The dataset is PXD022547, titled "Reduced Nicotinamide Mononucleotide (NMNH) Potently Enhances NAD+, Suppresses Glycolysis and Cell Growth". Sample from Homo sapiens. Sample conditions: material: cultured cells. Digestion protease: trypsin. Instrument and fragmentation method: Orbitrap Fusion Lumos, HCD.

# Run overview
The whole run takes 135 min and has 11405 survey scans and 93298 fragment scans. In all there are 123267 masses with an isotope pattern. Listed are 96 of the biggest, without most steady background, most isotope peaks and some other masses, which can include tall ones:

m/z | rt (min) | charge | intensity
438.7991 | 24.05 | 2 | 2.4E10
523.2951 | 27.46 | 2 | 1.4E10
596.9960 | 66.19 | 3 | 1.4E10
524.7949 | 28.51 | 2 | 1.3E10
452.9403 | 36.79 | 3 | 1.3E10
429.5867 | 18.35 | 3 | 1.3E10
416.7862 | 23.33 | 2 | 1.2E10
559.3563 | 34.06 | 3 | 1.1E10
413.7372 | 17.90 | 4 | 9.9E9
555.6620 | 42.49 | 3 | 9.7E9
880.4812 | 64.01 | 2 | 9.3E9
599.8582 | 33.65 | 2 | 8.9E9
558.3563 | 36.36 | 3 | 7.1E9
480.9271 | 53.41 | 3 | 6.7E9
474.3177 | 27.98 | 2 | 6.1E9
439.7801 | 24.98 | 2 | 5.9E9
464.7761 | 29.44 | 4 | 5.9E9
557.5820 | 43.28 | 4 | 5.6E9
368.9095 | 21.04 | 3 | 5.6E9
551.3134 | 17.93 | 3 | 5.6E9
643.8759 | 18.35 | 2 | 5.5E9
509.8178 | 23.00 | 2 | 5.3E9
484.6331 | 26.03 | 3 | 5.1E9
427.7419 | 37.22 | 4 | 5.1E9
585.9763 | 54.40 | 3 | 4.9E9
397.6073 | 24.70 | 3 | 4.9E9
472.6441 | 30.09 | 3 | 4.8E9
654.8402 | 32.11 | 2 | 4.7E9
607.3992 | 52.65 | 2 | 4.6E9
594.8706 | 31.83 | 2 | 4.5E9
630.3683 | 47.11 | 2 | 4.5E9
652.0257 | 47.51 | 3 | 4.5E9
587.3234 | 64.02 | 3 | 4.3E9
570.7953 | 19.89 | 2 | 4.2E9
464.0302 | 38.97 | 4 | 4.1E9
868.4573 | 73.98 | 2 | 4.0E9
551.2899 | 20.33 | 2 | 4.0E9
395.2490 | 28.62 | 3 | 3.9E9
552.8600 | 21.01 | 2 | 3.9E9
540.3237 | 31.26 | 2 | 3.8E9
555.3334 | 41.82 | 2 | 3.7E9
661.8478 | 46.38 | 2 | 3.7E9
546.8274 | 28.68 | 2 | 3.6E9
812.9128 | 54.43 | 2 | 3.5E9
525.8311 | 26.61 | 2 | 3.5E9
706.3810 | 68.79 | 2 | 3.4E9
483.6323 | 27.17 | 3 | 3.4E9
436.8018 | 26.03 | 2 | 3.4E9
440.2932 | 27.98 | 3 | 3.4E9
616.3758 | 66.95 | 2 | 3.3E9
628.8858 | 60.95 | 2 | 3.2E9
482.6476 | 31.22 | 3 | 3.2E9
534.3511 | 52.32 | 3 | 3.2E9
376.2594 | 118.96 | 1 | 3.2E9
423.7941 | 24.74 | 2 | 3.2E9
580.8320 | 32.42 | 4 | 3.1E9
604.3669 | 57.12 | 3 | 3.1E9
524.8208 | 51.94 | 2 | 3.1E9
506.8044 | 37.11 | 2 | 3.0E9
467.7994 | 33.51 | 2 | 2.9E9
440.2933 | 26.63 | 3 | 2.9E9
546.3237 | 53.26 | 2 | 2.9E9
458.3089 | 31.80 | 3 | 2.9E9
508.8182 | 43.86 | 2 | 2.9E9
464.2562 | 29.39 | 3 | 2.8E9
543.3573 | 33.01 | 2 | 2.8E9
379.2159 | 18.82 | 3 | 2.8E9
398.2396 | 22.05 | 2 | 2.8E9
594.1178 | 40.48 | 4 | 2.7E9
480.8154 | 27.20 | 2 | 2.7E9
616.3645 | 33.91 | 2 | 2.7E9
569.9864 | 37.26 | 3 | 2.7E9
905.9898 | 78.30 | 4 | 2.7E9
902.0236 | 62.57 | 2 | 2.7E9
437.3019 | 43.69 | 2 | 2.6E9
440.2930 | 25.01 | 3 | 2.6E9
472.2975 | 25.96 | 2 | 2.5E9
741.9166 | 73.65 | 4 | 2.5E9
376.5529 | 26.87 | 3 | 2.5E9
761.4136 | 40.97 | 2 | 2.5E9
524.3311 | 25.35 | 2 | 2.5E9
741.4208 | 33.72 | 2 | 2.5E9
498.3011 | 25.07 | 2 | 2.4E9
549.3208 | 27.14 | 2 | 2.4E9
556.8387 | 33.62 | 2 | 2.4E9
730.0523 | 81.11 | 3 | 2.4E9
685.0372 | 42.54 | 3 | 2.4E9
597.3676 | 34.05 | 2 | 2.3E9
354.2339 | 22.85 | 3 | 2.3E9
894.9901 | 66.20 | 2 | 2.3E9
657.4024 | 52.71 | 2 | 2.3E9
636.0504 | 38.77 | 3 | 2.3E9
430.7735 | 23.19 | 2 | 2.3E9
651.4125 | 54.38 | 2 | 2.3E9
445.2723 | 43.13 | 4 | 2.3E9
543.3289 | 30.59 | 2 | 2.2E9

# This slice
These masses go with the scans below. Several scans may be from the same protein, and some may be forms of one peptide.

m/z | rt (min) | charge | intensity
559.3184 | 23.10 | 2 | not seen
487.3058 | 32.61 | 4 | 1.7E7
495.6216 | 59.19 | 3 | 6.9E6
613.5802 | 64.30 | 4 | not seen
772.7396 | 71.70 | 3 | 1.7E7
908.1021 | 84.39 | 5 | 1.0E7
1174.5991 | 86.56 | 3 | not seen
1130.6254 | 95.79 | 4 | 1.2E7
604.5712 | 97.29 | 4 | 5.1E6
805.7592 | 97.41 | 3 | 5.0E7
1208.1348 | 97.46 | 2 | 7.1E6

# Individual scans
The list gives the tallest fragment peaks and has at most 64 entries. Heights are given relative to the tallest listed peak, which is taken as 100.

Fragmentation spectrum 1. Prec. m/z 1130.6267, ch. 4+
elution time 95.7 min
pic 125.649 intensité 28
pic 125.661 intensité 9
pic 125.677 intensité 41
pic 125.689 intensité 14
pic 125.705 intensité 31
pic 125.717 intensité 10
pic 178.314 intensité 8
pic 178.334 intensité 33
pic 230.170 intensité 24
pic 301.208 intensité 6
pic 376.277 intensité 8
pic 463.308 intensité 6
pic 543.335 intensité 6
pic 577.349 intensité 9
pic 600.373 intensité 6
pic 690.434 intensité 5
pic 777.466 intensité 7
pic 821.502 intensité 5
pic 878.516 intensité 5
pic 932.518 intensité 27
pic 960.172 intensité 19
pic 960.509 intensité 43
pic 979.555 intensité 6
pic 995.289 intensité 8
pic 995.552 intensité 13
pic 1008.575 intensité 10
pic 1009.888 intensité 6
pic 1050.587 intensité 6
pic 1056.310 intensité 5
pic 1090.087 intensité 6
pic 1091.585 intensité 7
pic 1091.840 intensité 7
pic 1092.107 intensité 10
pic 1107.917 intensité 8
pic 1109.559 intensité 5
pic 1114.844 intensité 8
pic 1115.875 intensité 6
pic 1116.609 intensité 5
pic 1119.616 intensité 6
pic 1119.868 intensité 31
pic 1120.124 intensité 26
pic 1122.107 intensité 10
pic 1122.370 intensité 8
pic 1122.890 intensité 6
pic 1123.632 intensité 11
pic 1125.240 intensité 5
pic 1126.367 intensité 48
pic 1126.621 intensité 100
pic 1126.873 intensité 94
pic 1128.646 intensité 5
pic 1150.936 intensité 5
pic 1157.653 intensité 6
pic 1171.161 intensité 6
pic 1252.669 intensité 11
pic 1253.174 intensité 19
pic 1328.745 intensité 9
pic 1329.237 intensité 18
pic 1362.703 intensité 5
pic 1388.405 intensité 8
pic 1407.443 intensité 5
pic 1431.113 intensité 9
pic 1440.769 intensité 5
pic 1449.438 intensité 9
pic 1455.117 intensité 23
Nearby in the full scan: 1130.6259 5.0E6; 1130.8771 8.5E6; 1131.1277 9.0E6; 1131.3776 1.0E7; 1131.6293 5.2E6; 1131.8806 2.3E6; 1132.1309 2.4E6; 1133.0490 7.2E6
Top candidate: (+229.16)-ALEK(+229.16)GIEILTDMSRPVELSDRETLLNSATTSLNSK(+229.16) [90%]
Peak identities:
ion	m/z
y1 +K(+229.16)	376.277
y2 +S	463.308
y3 +N	577.349
y4 +L	690.434
y5 +S	777.466
y6 +T	878.516
y7 +T	979.555
y8 +A	1050.587
y15 2+	932.518
y18 2+ +LSD	1090.087
y21 2+ +PVE	1252.669
y24 3+ +MSR	960.172
b1 +(+229.16)-A	301.208
b3 +LE	543.335
b7 2+	600.373
b11 2+	821.502
b14 2+ +MSR	1008.575
b17 2+ +PVE	1171.161
b20 2+ +LSD	1328.745
y9-H2O	1119.616
prec-NH3 4+	1126.367
whole tag	230.170
y24 3+ M+1	960.509
prec-NH3 4+ M+1	1126.621
prec-NH3 4+ M+2	1126.873
y21 2+ M+1	1253.174
b20 2+ M+1	1329.237

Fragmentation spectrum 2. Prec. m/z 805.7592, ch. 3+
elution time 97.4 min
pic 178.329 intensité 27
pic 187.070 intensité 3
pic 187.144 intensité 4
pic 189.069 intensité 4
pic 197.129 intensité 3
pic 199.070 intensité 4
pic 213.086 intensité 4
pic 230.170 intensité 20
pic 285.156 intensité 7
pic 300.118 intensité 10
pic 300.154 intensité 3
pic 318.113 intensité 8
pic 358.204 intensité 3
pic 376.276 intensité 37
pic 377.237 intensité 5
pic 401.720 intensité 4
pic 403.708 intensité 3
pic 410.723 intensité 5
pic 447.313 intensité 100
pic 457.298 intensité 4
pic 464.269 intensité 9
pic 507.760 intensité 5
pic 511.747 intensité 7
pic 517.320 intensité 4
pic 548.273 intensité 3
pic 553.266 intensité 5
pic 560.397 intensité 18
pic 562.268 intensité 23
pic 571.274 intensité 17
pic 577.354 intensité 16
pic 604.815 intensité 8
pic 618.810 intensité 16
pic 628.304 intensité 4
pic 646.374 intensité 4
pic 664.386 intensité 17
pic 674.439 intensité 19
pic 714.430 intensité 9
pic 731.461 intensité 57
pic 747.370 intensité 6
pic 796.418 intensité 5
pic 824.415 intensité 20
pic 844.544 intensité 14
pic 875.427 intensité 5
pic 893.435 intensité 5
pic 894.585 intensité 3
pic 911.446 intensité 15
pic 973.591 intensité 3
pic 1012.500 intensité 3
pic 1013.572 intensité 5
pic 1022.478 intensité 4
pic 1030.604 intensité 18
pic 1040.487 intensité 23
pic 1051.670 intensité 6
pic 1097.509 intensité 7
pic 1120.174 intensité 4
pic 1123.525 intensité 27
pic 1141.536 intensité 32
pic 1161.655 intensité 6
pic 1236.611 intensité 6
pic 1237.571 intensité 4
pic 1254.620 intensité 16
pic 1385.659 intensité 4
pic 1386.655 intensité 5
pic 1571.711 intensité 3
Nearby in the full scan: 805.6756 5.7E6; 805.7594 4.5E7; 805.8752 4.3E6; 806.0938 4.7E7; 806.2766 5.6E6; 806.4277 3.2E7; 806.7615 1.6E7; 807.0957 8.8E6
Top candidate: (+229.16)-FSLSC(+57.02)SETLMGELGNIAK(+229.16) [99%]
Peak identities:
ion	m/z
y1 +K(+229.16)	376.276
y2 +A	447.313
y3 +I	560.397
y4 +N	674.439
y5 +G	731.461
y6 +L	844.544
y7 +E	973.591
y8 +G	1030.604
y9 +M	1161.655
b1 +(+229.16)-F	377.237
b2 +S	464.269
b3 +L	577.354
b4 +S	664.386
b5 +C(+57.02)	824.415
b6 +S	911.446
b7 +E	1040.487
b8 +T	1141.536
b9 +L	1254.620
b10 +M	1385.659
b12 +GE	1571.711
y5-NH3	714.430
y8-NH3	1013.572
b4-H2O	646.374
b6-H2O	893.435
b7-H2O	1022.478
b8-H2O	1123.525
b9-H2O	1236.611
a5	796.418
a7	1012.500
GE internal	187.070
MG internal	189.069
LGN internal	285.156
GEL internal	300.154
MGE internal	318.113
whole tag	230.170
b10 M+1	1386.655

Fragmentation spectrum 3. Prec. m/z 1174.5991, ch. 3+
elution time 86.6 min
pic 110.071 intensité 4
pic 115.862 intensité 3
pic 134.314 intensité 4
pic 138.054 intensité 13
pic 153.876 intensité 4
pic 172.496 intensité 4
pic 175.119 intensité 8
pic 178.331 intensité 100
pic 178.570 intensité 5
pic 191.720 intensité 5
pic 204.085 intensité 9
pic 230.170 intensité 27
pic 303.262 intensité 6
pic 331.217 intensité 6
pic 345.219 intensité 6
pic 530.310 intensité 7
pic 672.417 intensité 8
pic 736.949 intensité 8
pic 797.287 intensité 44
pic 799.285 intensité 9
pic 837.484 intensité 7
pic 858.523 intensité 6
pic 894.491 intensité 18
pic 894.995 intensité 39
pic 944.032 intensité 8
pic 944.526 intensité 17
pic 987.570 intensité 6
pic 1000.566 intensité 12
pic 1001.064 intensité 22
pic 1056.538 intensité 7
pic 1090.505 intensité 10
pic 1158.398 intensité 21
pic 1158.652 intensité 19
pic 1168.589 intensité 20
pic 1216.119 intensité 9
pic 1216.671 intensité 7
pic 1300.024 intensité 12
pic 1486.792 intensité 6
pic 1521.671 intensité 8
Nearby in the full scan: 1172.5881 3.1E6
Top candidate: (+229.16)-TAQTILEK(+229.16)EAEDVIWEDSASENQEGLR via the M+2 peak [90%]
Peak identities:
ion	m/z
y1 +R	175.119
y3 +GL	345.219
y10	1090.505
b1 +(+229.16)-T	331.217
b3 +AQ	530.310
b8 2+	672.417
b9 2+ +E	736.949
b12 2+ +AED	894.491
b13 2+ +V	944.032
b14 2+ +I	1000.566
whole tag	230.170
b12 2+ M+1	894.995
b13 2+ M+1	944.526
b14 2+ M+1	1001.064

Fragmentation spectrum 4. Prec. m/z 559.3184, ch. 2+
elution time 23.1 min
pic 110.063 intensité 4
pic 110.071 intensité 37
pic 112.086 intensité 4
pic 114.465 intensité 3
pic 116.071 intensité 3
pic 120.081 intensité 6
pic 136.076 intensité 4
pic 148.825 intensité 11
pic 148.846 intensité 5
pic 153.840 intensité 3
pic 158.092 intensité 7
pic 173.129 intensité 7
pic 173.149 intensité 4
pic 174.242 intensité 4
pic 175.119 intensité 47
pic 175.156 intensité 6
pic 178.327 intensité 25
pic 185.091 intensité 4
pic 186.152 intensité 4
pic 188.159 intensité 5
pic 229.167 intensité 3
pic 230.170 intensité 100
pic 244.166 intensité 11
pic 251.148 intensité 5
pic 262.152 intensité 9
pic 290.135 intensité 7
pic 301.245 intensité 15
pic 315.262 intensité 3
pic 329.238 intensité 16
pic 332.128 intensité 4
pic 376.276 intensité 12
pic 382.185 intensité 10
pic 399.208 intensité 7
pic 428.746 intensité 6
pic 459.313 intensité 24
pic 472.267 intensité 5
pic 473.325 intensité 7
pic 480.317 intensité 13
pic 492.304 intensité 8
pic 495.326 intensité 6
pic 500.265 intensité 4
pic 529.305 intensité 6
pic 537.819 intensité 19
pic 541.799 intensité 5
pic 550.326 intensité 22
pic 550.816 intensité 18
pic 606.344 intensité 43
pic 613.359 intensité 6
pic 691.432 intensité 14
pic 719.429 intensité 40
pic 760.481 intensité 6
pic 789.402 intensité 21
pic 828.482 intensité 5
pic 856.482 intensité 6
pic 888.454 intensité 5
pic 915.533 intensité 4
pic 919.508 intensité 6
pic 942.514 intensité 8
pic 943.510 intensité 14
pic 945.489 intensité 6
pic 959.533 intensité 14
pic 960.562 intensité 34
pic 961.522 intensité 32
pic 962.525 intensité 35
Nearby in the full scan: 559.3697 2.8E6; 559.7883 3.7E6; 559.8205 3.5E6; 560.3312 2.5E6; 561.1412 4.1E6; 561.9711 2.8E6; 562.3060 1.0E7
Top candidate: (+229.16)-VYNIHSR [99%]
Peak identities:
ion	m/z
y1 +R	175.119
y2 +S	262.152
y3 +H	399.208
y6 +YNI	789.402
b1 +(+229.16)-V	329.238
b2 +Y	492.304
b3 +N	606.344
b4 +I	719.429
b5 +H	856.482
b5 2+	428.746
b6 +S	943.510
b6 2+	472.267
y1-NH3	158.092
y3-NH3	382.185
a1	301.245
a4	691.432
prec-NH3 2+	550.816
imm. H	110.071
imm. R-NH3	112.086
imm. Y	136.076
whole tag	230.170

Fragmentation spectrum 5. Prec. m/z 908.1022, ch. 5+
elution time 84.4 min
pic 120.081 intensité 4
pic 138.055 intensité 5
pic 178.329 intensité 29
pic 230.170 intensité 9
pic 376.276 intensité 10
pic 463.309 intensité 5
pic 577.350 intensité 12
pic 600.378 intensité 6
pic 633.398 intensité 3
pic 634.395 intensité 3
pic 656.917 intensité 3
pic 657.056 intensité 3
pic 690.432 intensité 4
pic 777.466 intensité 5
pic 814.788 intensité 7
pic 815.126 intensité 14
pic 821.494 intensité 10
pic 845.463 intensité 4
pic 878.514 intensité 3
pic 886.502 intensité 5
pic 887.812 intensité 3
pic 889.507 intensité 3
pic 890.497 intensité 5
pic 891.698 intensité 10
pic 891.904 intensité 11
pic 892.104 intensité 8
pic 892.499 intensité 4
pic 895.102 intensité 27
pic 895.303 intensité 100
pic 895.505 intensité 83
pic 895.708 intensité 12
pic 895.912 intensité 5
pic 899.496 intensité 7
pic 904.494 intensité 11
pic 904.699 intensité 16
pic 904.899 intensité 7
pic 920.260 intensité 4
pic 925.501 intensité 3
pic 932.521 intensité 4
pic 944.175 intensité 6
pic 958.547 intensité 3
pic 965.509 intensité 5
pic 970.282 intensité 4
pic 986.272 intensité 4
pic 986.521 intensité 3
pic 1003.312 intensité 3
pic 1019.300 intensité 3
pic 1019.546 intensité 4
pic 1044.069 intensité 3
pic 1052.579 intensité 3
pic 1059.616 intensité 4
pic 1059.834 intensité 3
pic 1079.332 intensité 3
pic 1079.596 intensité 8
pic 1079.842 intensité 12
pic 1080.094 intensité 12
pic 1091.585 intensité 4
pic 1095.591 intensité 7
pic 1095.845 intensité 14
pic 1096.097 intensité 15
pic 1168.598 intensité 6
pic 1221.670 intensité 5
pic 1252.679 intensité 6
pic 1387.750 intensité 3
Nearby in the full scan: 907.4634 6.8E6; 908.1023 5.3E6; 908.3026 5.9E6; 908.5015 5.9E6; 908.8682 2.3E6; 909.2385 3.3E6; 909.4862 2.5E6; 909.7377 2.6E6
Top candidate: (+229.16)-ALEK(+229.16)GIEILTDM(+15.99)SRPVELSDRETLLNSATTSLNSK(+229.16) via the M+1 peak [90%]
Peak identities:
ion	m/z
y1 +K(+229.16)	376.276
y2 +S	463.309
y3 +N	577.350
y4 +L	690.432
y5 +S	777.466
y6 +T	878.514
y15 2+	932.521
y21 2+	1252.679
y24 3+ +M(+15.99)SR	965.509
b7 2+	600.378
b8 2+ +I	656.917
b11 2+ +LTD	821.494
y14-H2O 2+	845.463
b12-NH3 2+	886.502
prec-CH4SO 5+	895.102
prec-NH3 5+	904.494
whole tag	230.170
prec-CH4SO 5+ M+1	895.303
prec-CH4SO 5+ M+2	895.505
prec-CH4SO 5+ M+3	895.708
prec-NH3 5+ M+1	904.699
prec-NH3 5+ M+2	904.899

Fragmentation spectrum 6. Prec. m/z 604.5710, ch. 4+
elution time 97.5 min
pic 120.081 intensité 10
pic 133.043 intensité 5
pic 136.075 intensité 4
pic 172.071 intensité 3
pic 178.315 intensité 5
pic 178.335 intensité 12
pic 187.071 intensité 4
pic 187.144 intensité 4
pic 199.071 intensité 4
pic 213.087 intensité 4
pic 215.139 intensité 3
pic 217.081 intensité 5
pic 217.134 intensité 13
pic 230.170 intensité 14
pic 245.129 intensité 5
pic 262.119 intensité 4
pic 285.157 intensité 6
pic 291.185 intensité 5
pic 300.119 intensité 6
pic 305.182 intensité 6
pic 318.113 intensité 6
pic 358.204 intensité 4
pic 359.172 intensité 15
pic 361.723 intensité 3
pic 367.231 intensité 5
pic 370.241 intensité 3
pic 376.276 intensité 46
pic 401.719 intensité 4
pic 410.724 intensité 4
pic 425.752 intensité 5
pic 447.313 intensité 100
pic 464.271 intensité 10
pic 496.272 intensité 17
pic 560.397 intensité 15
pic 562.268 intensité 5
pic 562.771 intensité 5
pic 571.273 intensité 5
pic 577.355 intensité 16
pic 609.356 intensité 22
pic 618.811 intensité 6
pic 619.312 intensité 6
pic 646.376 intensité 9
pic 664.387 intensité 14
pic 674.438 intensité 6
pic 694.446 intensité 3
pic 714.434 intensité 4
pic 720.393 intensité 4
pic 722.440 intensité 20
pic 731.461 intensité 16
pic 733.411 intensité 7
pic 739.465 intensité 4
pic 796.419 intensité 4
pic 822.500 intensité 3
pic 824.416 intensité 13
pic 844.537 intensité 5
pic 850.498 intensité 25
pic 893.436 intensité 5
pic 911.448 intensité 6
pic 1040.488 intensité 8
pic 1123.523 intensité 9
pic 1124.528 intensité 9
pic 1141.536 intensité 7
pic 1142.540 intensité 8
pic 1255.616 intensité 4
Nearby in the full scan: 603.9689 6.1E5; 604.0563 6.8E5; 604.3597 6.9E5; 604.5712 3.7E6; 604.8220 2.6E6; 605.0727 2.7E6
The same neutral mass as scan 2, in a different charge state and at about the same time. The peaks in common include scan 2's b7, b8, y1, y2, y3, y4, y5 and y6.
Top candidate: (+229.16)-FSLSC(+57.02)SETLMGELGNIAK(+229.16) [99%]
Peak identities:
ion	m/z
y1 +K(+229.16)	376.276
y2 +A	447.313
y3 +I	560.397
y4 +N	674.438
y5 +G	731.461
y6 +L	844.537
y13 2+	796.419
b2 +(+229.16)-FS	464.271
b3 +L	577.355
b4 +S	664.387
b5 +C(+57.02)	824.416
b6 +S	911.448
b7 +E	1040.488
b8 +T	1141.536
y5-NH3	714.434
b4-H2O	646.376
b6-H2O	893.436
b8-H2O	1123.523
GN internal	172.071
GE internal	187.071
TL-CO internal	187.144
SE-H2O internal	199.071
TL internal	215.139
SE internal	217.081
LM internal	245.129
LGN internal	285.157
MGE internal	318.113
imm. F	120.081
imm. C(cam)	133.043
whole tag	230.170
b8-H2O M+1	1124.528
b8 M+1	1142.540

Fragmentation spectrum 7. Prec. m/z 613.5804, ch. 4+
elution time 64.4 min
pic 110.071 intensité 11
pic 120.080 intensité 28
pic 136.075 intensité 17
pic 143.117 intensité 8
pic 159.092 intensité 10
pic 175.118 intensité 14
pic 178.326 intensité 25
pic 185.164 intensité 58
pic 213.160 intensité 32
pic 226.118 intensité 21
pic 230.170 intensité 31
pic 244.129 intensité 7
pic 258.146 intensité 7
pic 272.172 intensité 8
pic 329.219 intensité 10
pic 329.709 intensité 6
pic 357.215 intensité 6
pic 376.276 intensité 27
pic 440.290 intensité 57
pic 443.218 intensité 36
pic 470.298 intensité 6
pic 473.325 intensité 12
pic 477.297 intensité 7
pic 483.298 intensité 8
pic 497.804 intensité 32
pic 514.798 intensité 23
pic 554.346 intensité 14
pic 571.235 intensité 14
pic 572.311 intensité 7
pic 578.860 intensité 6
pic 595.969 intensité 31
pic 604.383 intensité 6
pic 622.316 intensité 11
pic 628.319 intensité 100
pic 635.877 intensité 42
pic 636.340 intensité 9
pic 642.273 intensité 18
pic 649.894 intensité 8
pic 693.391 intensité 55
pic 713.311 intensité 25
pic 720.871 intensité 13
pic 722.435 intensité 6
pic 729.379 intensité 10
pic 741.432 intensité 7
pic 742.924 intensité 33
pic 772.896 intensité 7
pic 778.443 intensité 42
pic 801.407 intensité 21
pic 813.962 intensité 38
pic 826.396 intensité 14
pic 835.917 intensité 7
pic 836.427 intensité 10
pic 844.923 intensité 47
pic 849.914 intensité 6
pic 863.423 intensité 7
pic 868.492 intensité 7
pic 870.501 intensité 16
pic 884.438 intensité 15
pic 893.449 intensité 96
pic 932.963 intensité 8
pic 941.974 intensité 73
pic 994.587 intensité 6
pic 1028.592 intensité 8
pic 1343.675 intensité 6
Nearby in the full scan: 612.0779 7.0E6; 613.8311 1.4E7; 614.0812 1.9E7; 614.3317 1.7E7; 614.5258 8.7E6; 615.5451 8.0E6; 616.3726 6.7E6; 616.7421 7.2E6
Top candidate: VLVSGLPPSGSWQDLK(+229.16)DHMR [99%]
Peak identities:
ion	m/z
y1 +R	175.118
y3 +HM	443.218
y6 +LK(+229.16)D	1028.592
y6 2+	514.798
y7 2+ +D	572.311
y8 2+ +Q	636.340
y9 2+ +W	729.379
y10 2+ +S	772.896
y11 2+ +G	801.407
y12 2+ +S	844.923
y13 2+ +P	893.449
y13 3+	595.969
y14 2+ +P	941.974
y14 3+	628.319
b2 +VL	213.160
y9-NH3 2+	720.871
y12-H2O 2+	835.917
y13-H2O 2+	884.438
y14-H2O 2+	932.963
a2	185.164
VSG-H2O internal	226.118
VSG internal	244.129
SGL internal	258.146
LVSG internal	357.215
imm. H	110.071
imm. W	159.092
whole tag	230.170

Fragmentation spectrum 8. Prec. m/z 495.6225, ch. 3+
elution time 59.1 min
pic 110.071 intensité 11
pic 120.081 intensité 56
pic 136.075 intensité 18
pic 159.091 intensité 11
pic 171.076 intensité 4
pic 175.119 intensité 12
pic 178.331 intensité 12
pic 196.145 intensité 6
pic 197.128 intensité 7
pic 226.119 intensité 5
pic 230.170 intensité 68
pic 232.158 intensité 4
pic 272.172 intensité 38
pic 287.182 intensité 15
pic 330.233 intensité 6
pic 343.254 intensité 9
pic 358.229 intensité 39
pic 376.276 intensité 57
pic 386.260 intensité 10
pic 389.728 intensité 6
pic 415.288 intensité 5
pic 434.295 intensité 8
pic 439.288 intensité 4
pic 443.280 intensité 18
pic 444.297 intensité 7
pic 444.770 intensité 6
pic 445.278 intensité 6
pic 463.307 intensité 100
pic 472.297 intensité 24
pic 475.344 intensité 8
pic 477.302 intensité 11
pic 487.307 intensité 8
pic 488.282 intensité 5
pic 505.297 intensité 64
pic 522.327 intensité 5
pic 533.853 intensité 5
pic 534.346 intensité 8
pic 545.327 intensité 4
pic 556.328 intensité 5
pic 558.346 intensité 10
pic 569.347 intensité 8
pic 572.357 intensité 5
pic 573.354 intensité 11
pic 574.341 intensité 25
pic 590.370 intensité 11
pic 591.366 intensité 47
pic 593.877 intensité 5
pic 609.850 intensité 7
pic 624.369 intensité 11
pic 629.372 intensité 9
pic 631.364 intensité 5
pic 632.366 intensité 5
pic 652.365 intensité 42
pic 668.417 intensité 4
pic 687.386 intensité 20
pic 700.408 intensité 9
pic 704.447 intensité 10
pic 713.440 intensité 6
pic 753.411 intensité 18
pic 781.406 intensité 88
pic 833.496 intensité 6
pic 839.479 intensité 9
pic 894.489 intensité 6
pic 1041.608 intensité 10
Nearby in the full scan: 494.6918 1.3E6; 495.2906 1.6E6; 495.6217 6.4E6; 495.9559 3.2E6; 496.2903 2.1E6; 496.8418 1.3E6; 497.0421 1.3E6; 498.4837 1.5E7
Top candidate: (+229.16)-QFFEIQSK(+229.16) [99%]
Peak identities:
ion	m/z
y1 +K(+229.16)	376.276
y2 +S	463.307
y2 2+	232.158
y3 +Q	591.366
y4 +I	704.447
y5 +E	833.496
b1 +(+229.16)-Q	358.229
b2 +F	505.297
b3 +F	652.365
b4 +E	781.406
b5 +I	894.489
y3-H2O	573.354
y3-NH3	574.341
y3-H2O 2+	287.182
a1	330.233
a2	477.302
a3	624.369
a4	753.411
imm. F	120.081
whole tag	230.170

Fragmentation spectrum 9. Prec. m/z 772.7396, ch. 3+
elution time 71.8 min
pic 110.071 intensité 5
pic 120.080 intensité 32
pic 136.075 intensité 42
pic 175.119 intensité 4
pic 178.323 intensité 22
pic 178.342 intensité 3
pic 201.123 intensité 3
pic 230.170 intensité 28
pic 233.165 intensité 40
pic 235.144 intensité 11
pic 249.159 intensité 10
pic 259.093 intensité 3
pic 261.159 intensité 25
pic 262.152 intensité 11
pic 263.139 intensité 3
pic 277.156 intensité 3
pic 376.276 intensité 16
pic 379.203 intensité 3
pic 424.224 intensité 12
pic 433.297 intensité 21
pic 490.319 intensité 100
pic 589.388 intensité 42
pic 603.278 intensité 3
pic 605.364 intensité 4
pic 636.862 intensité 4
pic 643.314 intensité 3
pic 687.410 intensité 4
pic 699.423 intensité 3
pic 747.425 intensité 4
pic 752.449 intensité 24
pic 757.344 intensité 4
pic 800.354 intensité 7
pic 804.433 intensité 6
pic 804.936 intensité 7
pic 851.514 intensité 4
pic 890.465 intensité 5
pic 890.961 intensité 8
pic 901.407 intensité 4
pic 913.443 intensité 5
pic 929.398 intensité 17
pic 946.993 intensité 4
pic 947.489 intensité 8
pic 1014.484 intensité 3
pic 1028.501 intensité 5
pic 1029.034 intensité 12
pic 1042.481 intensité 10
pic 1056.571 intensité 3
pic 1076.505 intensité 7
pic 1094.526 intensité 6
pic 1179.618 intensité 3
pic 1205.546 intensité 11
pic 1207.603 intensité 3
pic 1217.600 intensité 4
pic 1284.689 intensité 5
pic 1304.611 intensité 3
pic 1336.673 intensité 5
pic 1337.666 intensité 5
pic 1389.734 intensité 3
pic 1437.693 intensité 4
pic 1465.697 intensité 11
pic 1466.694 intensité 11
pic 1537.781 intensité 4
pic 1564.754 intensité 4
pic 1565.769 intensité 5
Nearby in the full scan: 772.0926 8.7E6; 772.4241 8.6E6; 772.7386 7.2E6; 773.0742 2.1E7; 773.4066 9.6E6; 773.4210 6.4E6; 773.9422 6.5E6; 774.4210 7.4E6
Top candidate: FLYLGDDRNIEEVYVGGK(+229.16) [99%]
Peak identities:
ion	m/z
y1 +K(+229.16)	376.276
y2 +G	433.297
y3 +G	490.319
y4 +V	589.388
y5 +Y	752.449
y6 +V	851.514
y12 2+	804.433
y14 2+ +GD	890.465
y15 2+ +L	946.993
b2 +FL	261.159
b3 +Y	424.224
b9	1094.526
b10 +I	1207.603
b12 +EE	1465.697
b13 +V	1564.754
b9-H2O	1076.505
a2	233.165
a10	1179.618
a12	1437.693
VY-CO internal	235.144
LY-CO internal	249.159
EE internal	259.093
VY internal	263.139
LY internal	277.156
imm. F	120.080
imm. Y	136.075
whole tag	230.170
y12 2+ M+1	804.936
y14 2+ M+1	890.961
y15 2+ M+1	947.489
b12 M+1	1466.694
b13 M+1	1565.769

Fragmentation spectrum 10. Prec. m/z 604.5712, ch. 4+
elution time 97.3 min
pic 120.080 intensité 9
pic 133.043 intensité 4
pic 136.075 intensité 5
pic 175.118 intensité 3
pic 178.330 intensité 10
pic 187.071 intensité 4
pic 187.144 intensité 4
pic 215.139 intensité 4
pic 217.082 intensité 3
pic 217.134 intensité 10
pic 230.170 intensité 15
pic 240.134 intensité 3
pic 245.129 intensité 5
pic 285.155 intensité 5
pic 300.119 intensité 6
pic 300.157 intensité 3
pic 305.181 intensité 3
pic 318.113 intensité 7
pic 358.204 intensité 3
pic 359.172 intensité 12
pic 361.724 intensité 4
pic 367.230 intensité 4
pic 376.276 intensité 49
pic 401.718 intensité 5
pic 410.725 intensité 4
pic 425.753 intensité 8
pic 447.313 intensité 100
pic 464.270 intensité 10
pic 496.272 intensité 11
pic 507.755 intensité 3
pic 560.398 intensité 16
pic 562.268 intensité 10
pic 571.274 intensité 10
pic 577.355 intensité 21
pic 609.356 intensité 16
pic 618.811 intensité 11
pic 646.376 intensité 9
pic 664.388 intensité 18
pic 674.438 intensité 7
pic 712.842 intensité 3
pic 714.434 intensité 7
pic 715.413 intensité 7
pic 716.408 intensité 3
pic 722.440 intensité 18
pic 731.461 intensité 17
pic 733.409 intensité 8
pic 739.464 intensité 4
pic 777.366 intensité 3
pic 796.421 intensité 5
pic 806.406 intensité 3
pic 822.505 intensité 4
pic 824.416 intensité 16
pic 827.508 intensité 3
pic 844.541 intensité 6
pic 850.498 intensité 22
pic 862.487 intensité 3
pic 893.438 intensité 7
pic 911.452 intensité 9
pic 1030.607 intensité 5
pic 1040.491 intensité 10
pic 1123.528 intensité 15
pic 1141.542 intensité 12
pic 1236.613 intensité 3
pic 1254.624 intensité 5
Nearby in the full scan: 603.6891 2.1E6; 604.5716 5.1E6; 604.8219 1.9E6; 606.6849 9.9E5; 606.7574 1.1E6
Same neutral mass as scan 2, at another charge and at about the same time. The peaks in common include scan 2's b9, y1, y2, y3, y4, y5, y6 and y8.
Top candidate: (+229.16)-FSLSC(+57.02)SETLMGELGNIAK(+229.16) [99%]
Peak identities:
ion	m/z
y1 +K(+229.16)	376.276
y2 +A	447.313
y3 +I	560.398
y4 +N	674.438
y5 +G	731.461
y6 +L	844.541
y8 +GE	1030.607
b2 +(+229.16)-FS	464.270
b3 +L	577.355
b4 +S	664.388
b5 +C(+57.02)	824.416
b6 +S	911.452
b7 +E	1040.491
b8 +T	1141.542
b9 +L	1254.624
y5-NH3	714.434
b4-H2O	646.376
b5-H2O	806.406
b6-H2O	893.438
b8-H2O	1123.528
b9-H2O	1236.613
a5	796.421
GE internal	187.071
TL-CO internal	187.144
TL internal	215.139
SE internal	217.082
LGN internal	285.155
GEL internal	300.157
MGE internal	318.113
imm. F	120.080
imm. C(cam)	133.043
whole tag	230.170

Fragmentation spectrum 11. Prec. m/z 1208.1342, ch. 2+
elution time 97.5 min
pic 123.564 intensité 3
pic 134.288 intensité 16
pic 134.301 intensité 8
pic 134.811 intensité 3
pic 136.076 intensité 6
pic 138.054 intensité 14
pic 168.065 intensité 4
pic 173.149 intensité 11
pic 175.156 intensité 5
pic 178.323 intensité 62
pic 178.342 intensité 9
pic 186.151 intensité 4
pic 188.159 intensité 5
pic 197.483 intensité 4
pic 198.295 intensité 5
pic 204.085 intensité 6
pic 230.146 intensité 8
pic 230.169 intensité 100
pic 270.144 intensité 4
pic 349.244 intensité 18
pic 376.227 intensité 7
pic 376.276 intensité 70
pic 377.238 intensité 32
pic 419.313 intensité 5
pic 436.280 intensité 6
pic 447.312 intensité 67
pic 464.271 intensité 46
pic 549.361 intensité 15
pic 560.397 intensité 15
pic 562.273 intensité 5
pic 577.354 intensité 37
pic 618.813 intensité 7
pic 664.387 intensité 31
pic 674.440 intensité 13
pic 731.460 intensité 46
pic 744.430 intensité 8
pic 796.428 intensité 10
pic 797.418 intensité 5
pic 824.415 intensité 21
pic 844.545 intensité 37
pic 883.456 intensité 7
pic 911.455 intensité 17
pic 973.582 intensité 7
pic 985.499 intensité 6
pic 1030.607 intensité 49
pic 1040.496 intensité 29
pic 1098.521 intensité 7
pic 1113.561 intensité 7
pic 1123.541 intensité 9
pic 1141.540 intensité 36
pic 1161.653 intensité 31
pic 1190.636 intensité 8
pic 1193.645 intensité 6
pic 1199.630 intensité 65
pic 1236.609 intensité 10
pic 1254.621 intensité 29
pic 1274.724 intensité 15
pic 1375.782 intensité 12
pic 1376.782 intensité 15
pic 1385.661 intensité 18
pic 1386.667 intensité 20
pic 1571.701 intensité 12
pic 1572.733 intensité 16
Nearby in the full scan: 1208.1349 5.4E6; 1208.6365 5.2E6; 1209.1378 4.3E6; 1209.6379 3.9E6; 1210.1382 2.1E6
The same neutral mass as scan 6, at another charge and at about the same time. Shared peaks include that scan's b8, y1, y2, y3, y4, y5, y6 and y13 2+.
Top candidate: (+229.16)-FSLSC(+57.02)SETLMGELGNIAK(+229.16) [99%]
Peak identities:
ion	m/z
y1 +K(+229.16)	376.276
y2 +A	447.312
y3 +I	560.397
y4 +N	674.440
y5 +G	731.460
y6 +L	844.545
y7 +E	973.582
y8 +G	1030.607
y9 +M	1161.653
y10 +L	1274.724
y11 +T	1375.782
y13 2+ +SE	796.428
b1 +(+229.16)-F	377.238
b2 +S	464.271
b3 +L	577.354
b4 +S	664.387
b5 +C(+57.02)	824.415
b6 +S	911.455
b7 +E	1040.496
b8 +T	1141.540
b9 +L	1254.621
b10 +M	1385.661
b9-H2O	1236.609
a1	349.244
a2	436.280
a3	549.361
a6	883.456
prec-NH3 2+	1199.630
whole tag	230.169
y11 M+1	1376.782
b10 M+1	1386.667

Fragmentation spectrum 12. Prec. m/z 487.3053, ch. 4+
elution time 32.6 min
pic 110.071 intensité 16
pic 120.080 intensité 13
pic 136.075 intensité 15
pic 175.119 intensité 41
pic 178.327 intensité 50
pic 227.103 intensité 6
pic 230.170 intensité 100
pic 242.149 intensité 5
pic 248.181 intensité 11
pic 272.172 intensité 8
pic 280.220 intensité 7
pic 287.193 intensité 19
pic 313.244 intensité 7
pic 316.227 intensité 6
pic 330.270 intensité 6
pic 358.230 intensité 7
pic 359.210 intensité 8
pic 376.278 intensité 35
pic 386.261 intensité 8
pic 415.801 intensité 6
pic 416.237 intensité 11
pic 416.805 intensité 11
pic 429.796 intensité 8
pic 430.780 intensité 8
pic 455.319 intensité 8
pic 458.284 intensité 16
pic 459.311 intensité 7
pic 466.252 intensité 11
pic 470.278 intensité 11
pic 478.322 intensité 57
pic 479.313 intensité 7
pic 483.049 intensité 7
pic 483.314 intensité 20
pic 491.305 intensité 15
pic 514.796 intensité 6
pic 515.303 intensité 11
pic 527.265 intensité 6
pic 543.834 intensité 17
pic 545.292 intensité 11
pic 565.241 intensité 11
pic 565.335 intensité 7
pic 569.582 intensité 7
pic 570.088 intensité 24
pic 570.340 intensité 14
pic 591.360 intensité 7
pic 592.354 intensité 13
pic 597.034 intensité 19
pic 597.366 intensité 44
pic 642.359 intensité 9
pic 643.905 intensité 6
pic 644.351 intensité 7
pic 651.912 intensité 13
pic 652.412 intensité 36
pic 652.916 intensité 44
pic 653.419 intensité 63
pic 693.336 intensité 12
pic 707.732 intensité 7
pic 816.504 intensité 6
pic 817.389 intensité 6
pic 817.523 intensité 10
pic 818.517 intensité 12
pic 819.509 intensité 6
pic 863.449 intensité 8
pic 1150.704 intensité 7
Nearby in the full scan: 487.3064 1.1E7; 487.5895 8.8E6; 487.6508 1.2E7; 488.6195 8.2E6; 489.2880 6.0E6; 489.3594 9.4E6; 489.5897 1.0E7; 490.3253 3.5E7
Top candidate: (+229.16)-K(+229.16)IQEEISQK(+229.16)R [50%] / (+229.16)-VEADAK(+229.16)RLQTK(+229.16) [5%]
Another sequence also explains some of the peaks.
Peak identities under the best match:
ion	m/z
y1 +R	175.119
y5 2+	430.780
y8 3+ +QEE	416.237
b4 2+	479.313
b5 2+ +E	543.834
b9 3+	591.360
prec-NH3 4+	483.049
whole tag	230.170

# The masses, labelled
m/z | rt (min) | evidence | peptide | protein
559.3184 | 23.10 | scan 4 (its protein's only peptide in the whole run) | (+229.16)-VYNIHSR | BRI3 (rests on one peptide)
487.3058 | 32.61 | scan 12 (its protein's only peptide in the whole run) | (+229.16)-K(+229.16)IQEEISQK(+229.16)R (uncertain) | PALMD, if the peptide is right (rests on one peptide)
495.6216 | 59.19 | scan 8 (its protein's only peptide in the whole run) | (+229.16)-QFFEIQSK(+229.16) | OPTN (rests on one peptide)
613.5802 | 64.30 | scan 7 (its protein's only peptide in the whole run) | VLVSGLPPSGSWQDLK(+229.16)DHMR | SRSF9 (rests on one peptide)
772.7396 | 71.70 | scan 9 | FLYLGDDRNIEEVYVGGK(+229.16) | GDA
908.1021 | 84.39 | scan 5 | (+229.16)-ALEK(+229.16)GIEILTDM(+15.99)SRPVELSDRETLLNSATTSLNSK(+229.16) via the M+1 peak | CCT4
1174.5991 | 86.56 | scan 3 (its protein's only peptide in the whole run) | (+229.16)-TAQTILEK(+229.16)EAEDVIWEDSASENQEGLR via the M+2 peak | RNASEH2A (rests on one peptide)
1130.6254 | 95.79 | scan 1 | (+229.16)-ALEK(+229.16)GIEILTDMSRPVELSDRETLLNSATTSLNSK(+229.16) | CCT4
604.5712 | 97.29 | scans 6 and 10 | (+229.16)-FSLSC(+57.02)SETLMGELGNIAK(+229.16) | GDA
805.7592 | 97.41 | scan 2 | (+229.16)-FSLSC(+57.02)SETLMGELGNIAK(+229.16) | GDA
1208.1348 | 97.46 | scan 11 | (+229.16)-FSLSC(+57.02)SETLMGELGNIAK(+229.16) | GDA

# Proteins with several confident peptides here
- Scans 2, 6, 9, 10 and 11: 2 peptides of Guanine deaminase (GDA, Q9Y2T3). These scans cover residues 214-231 and 428-445 of its 454 residues.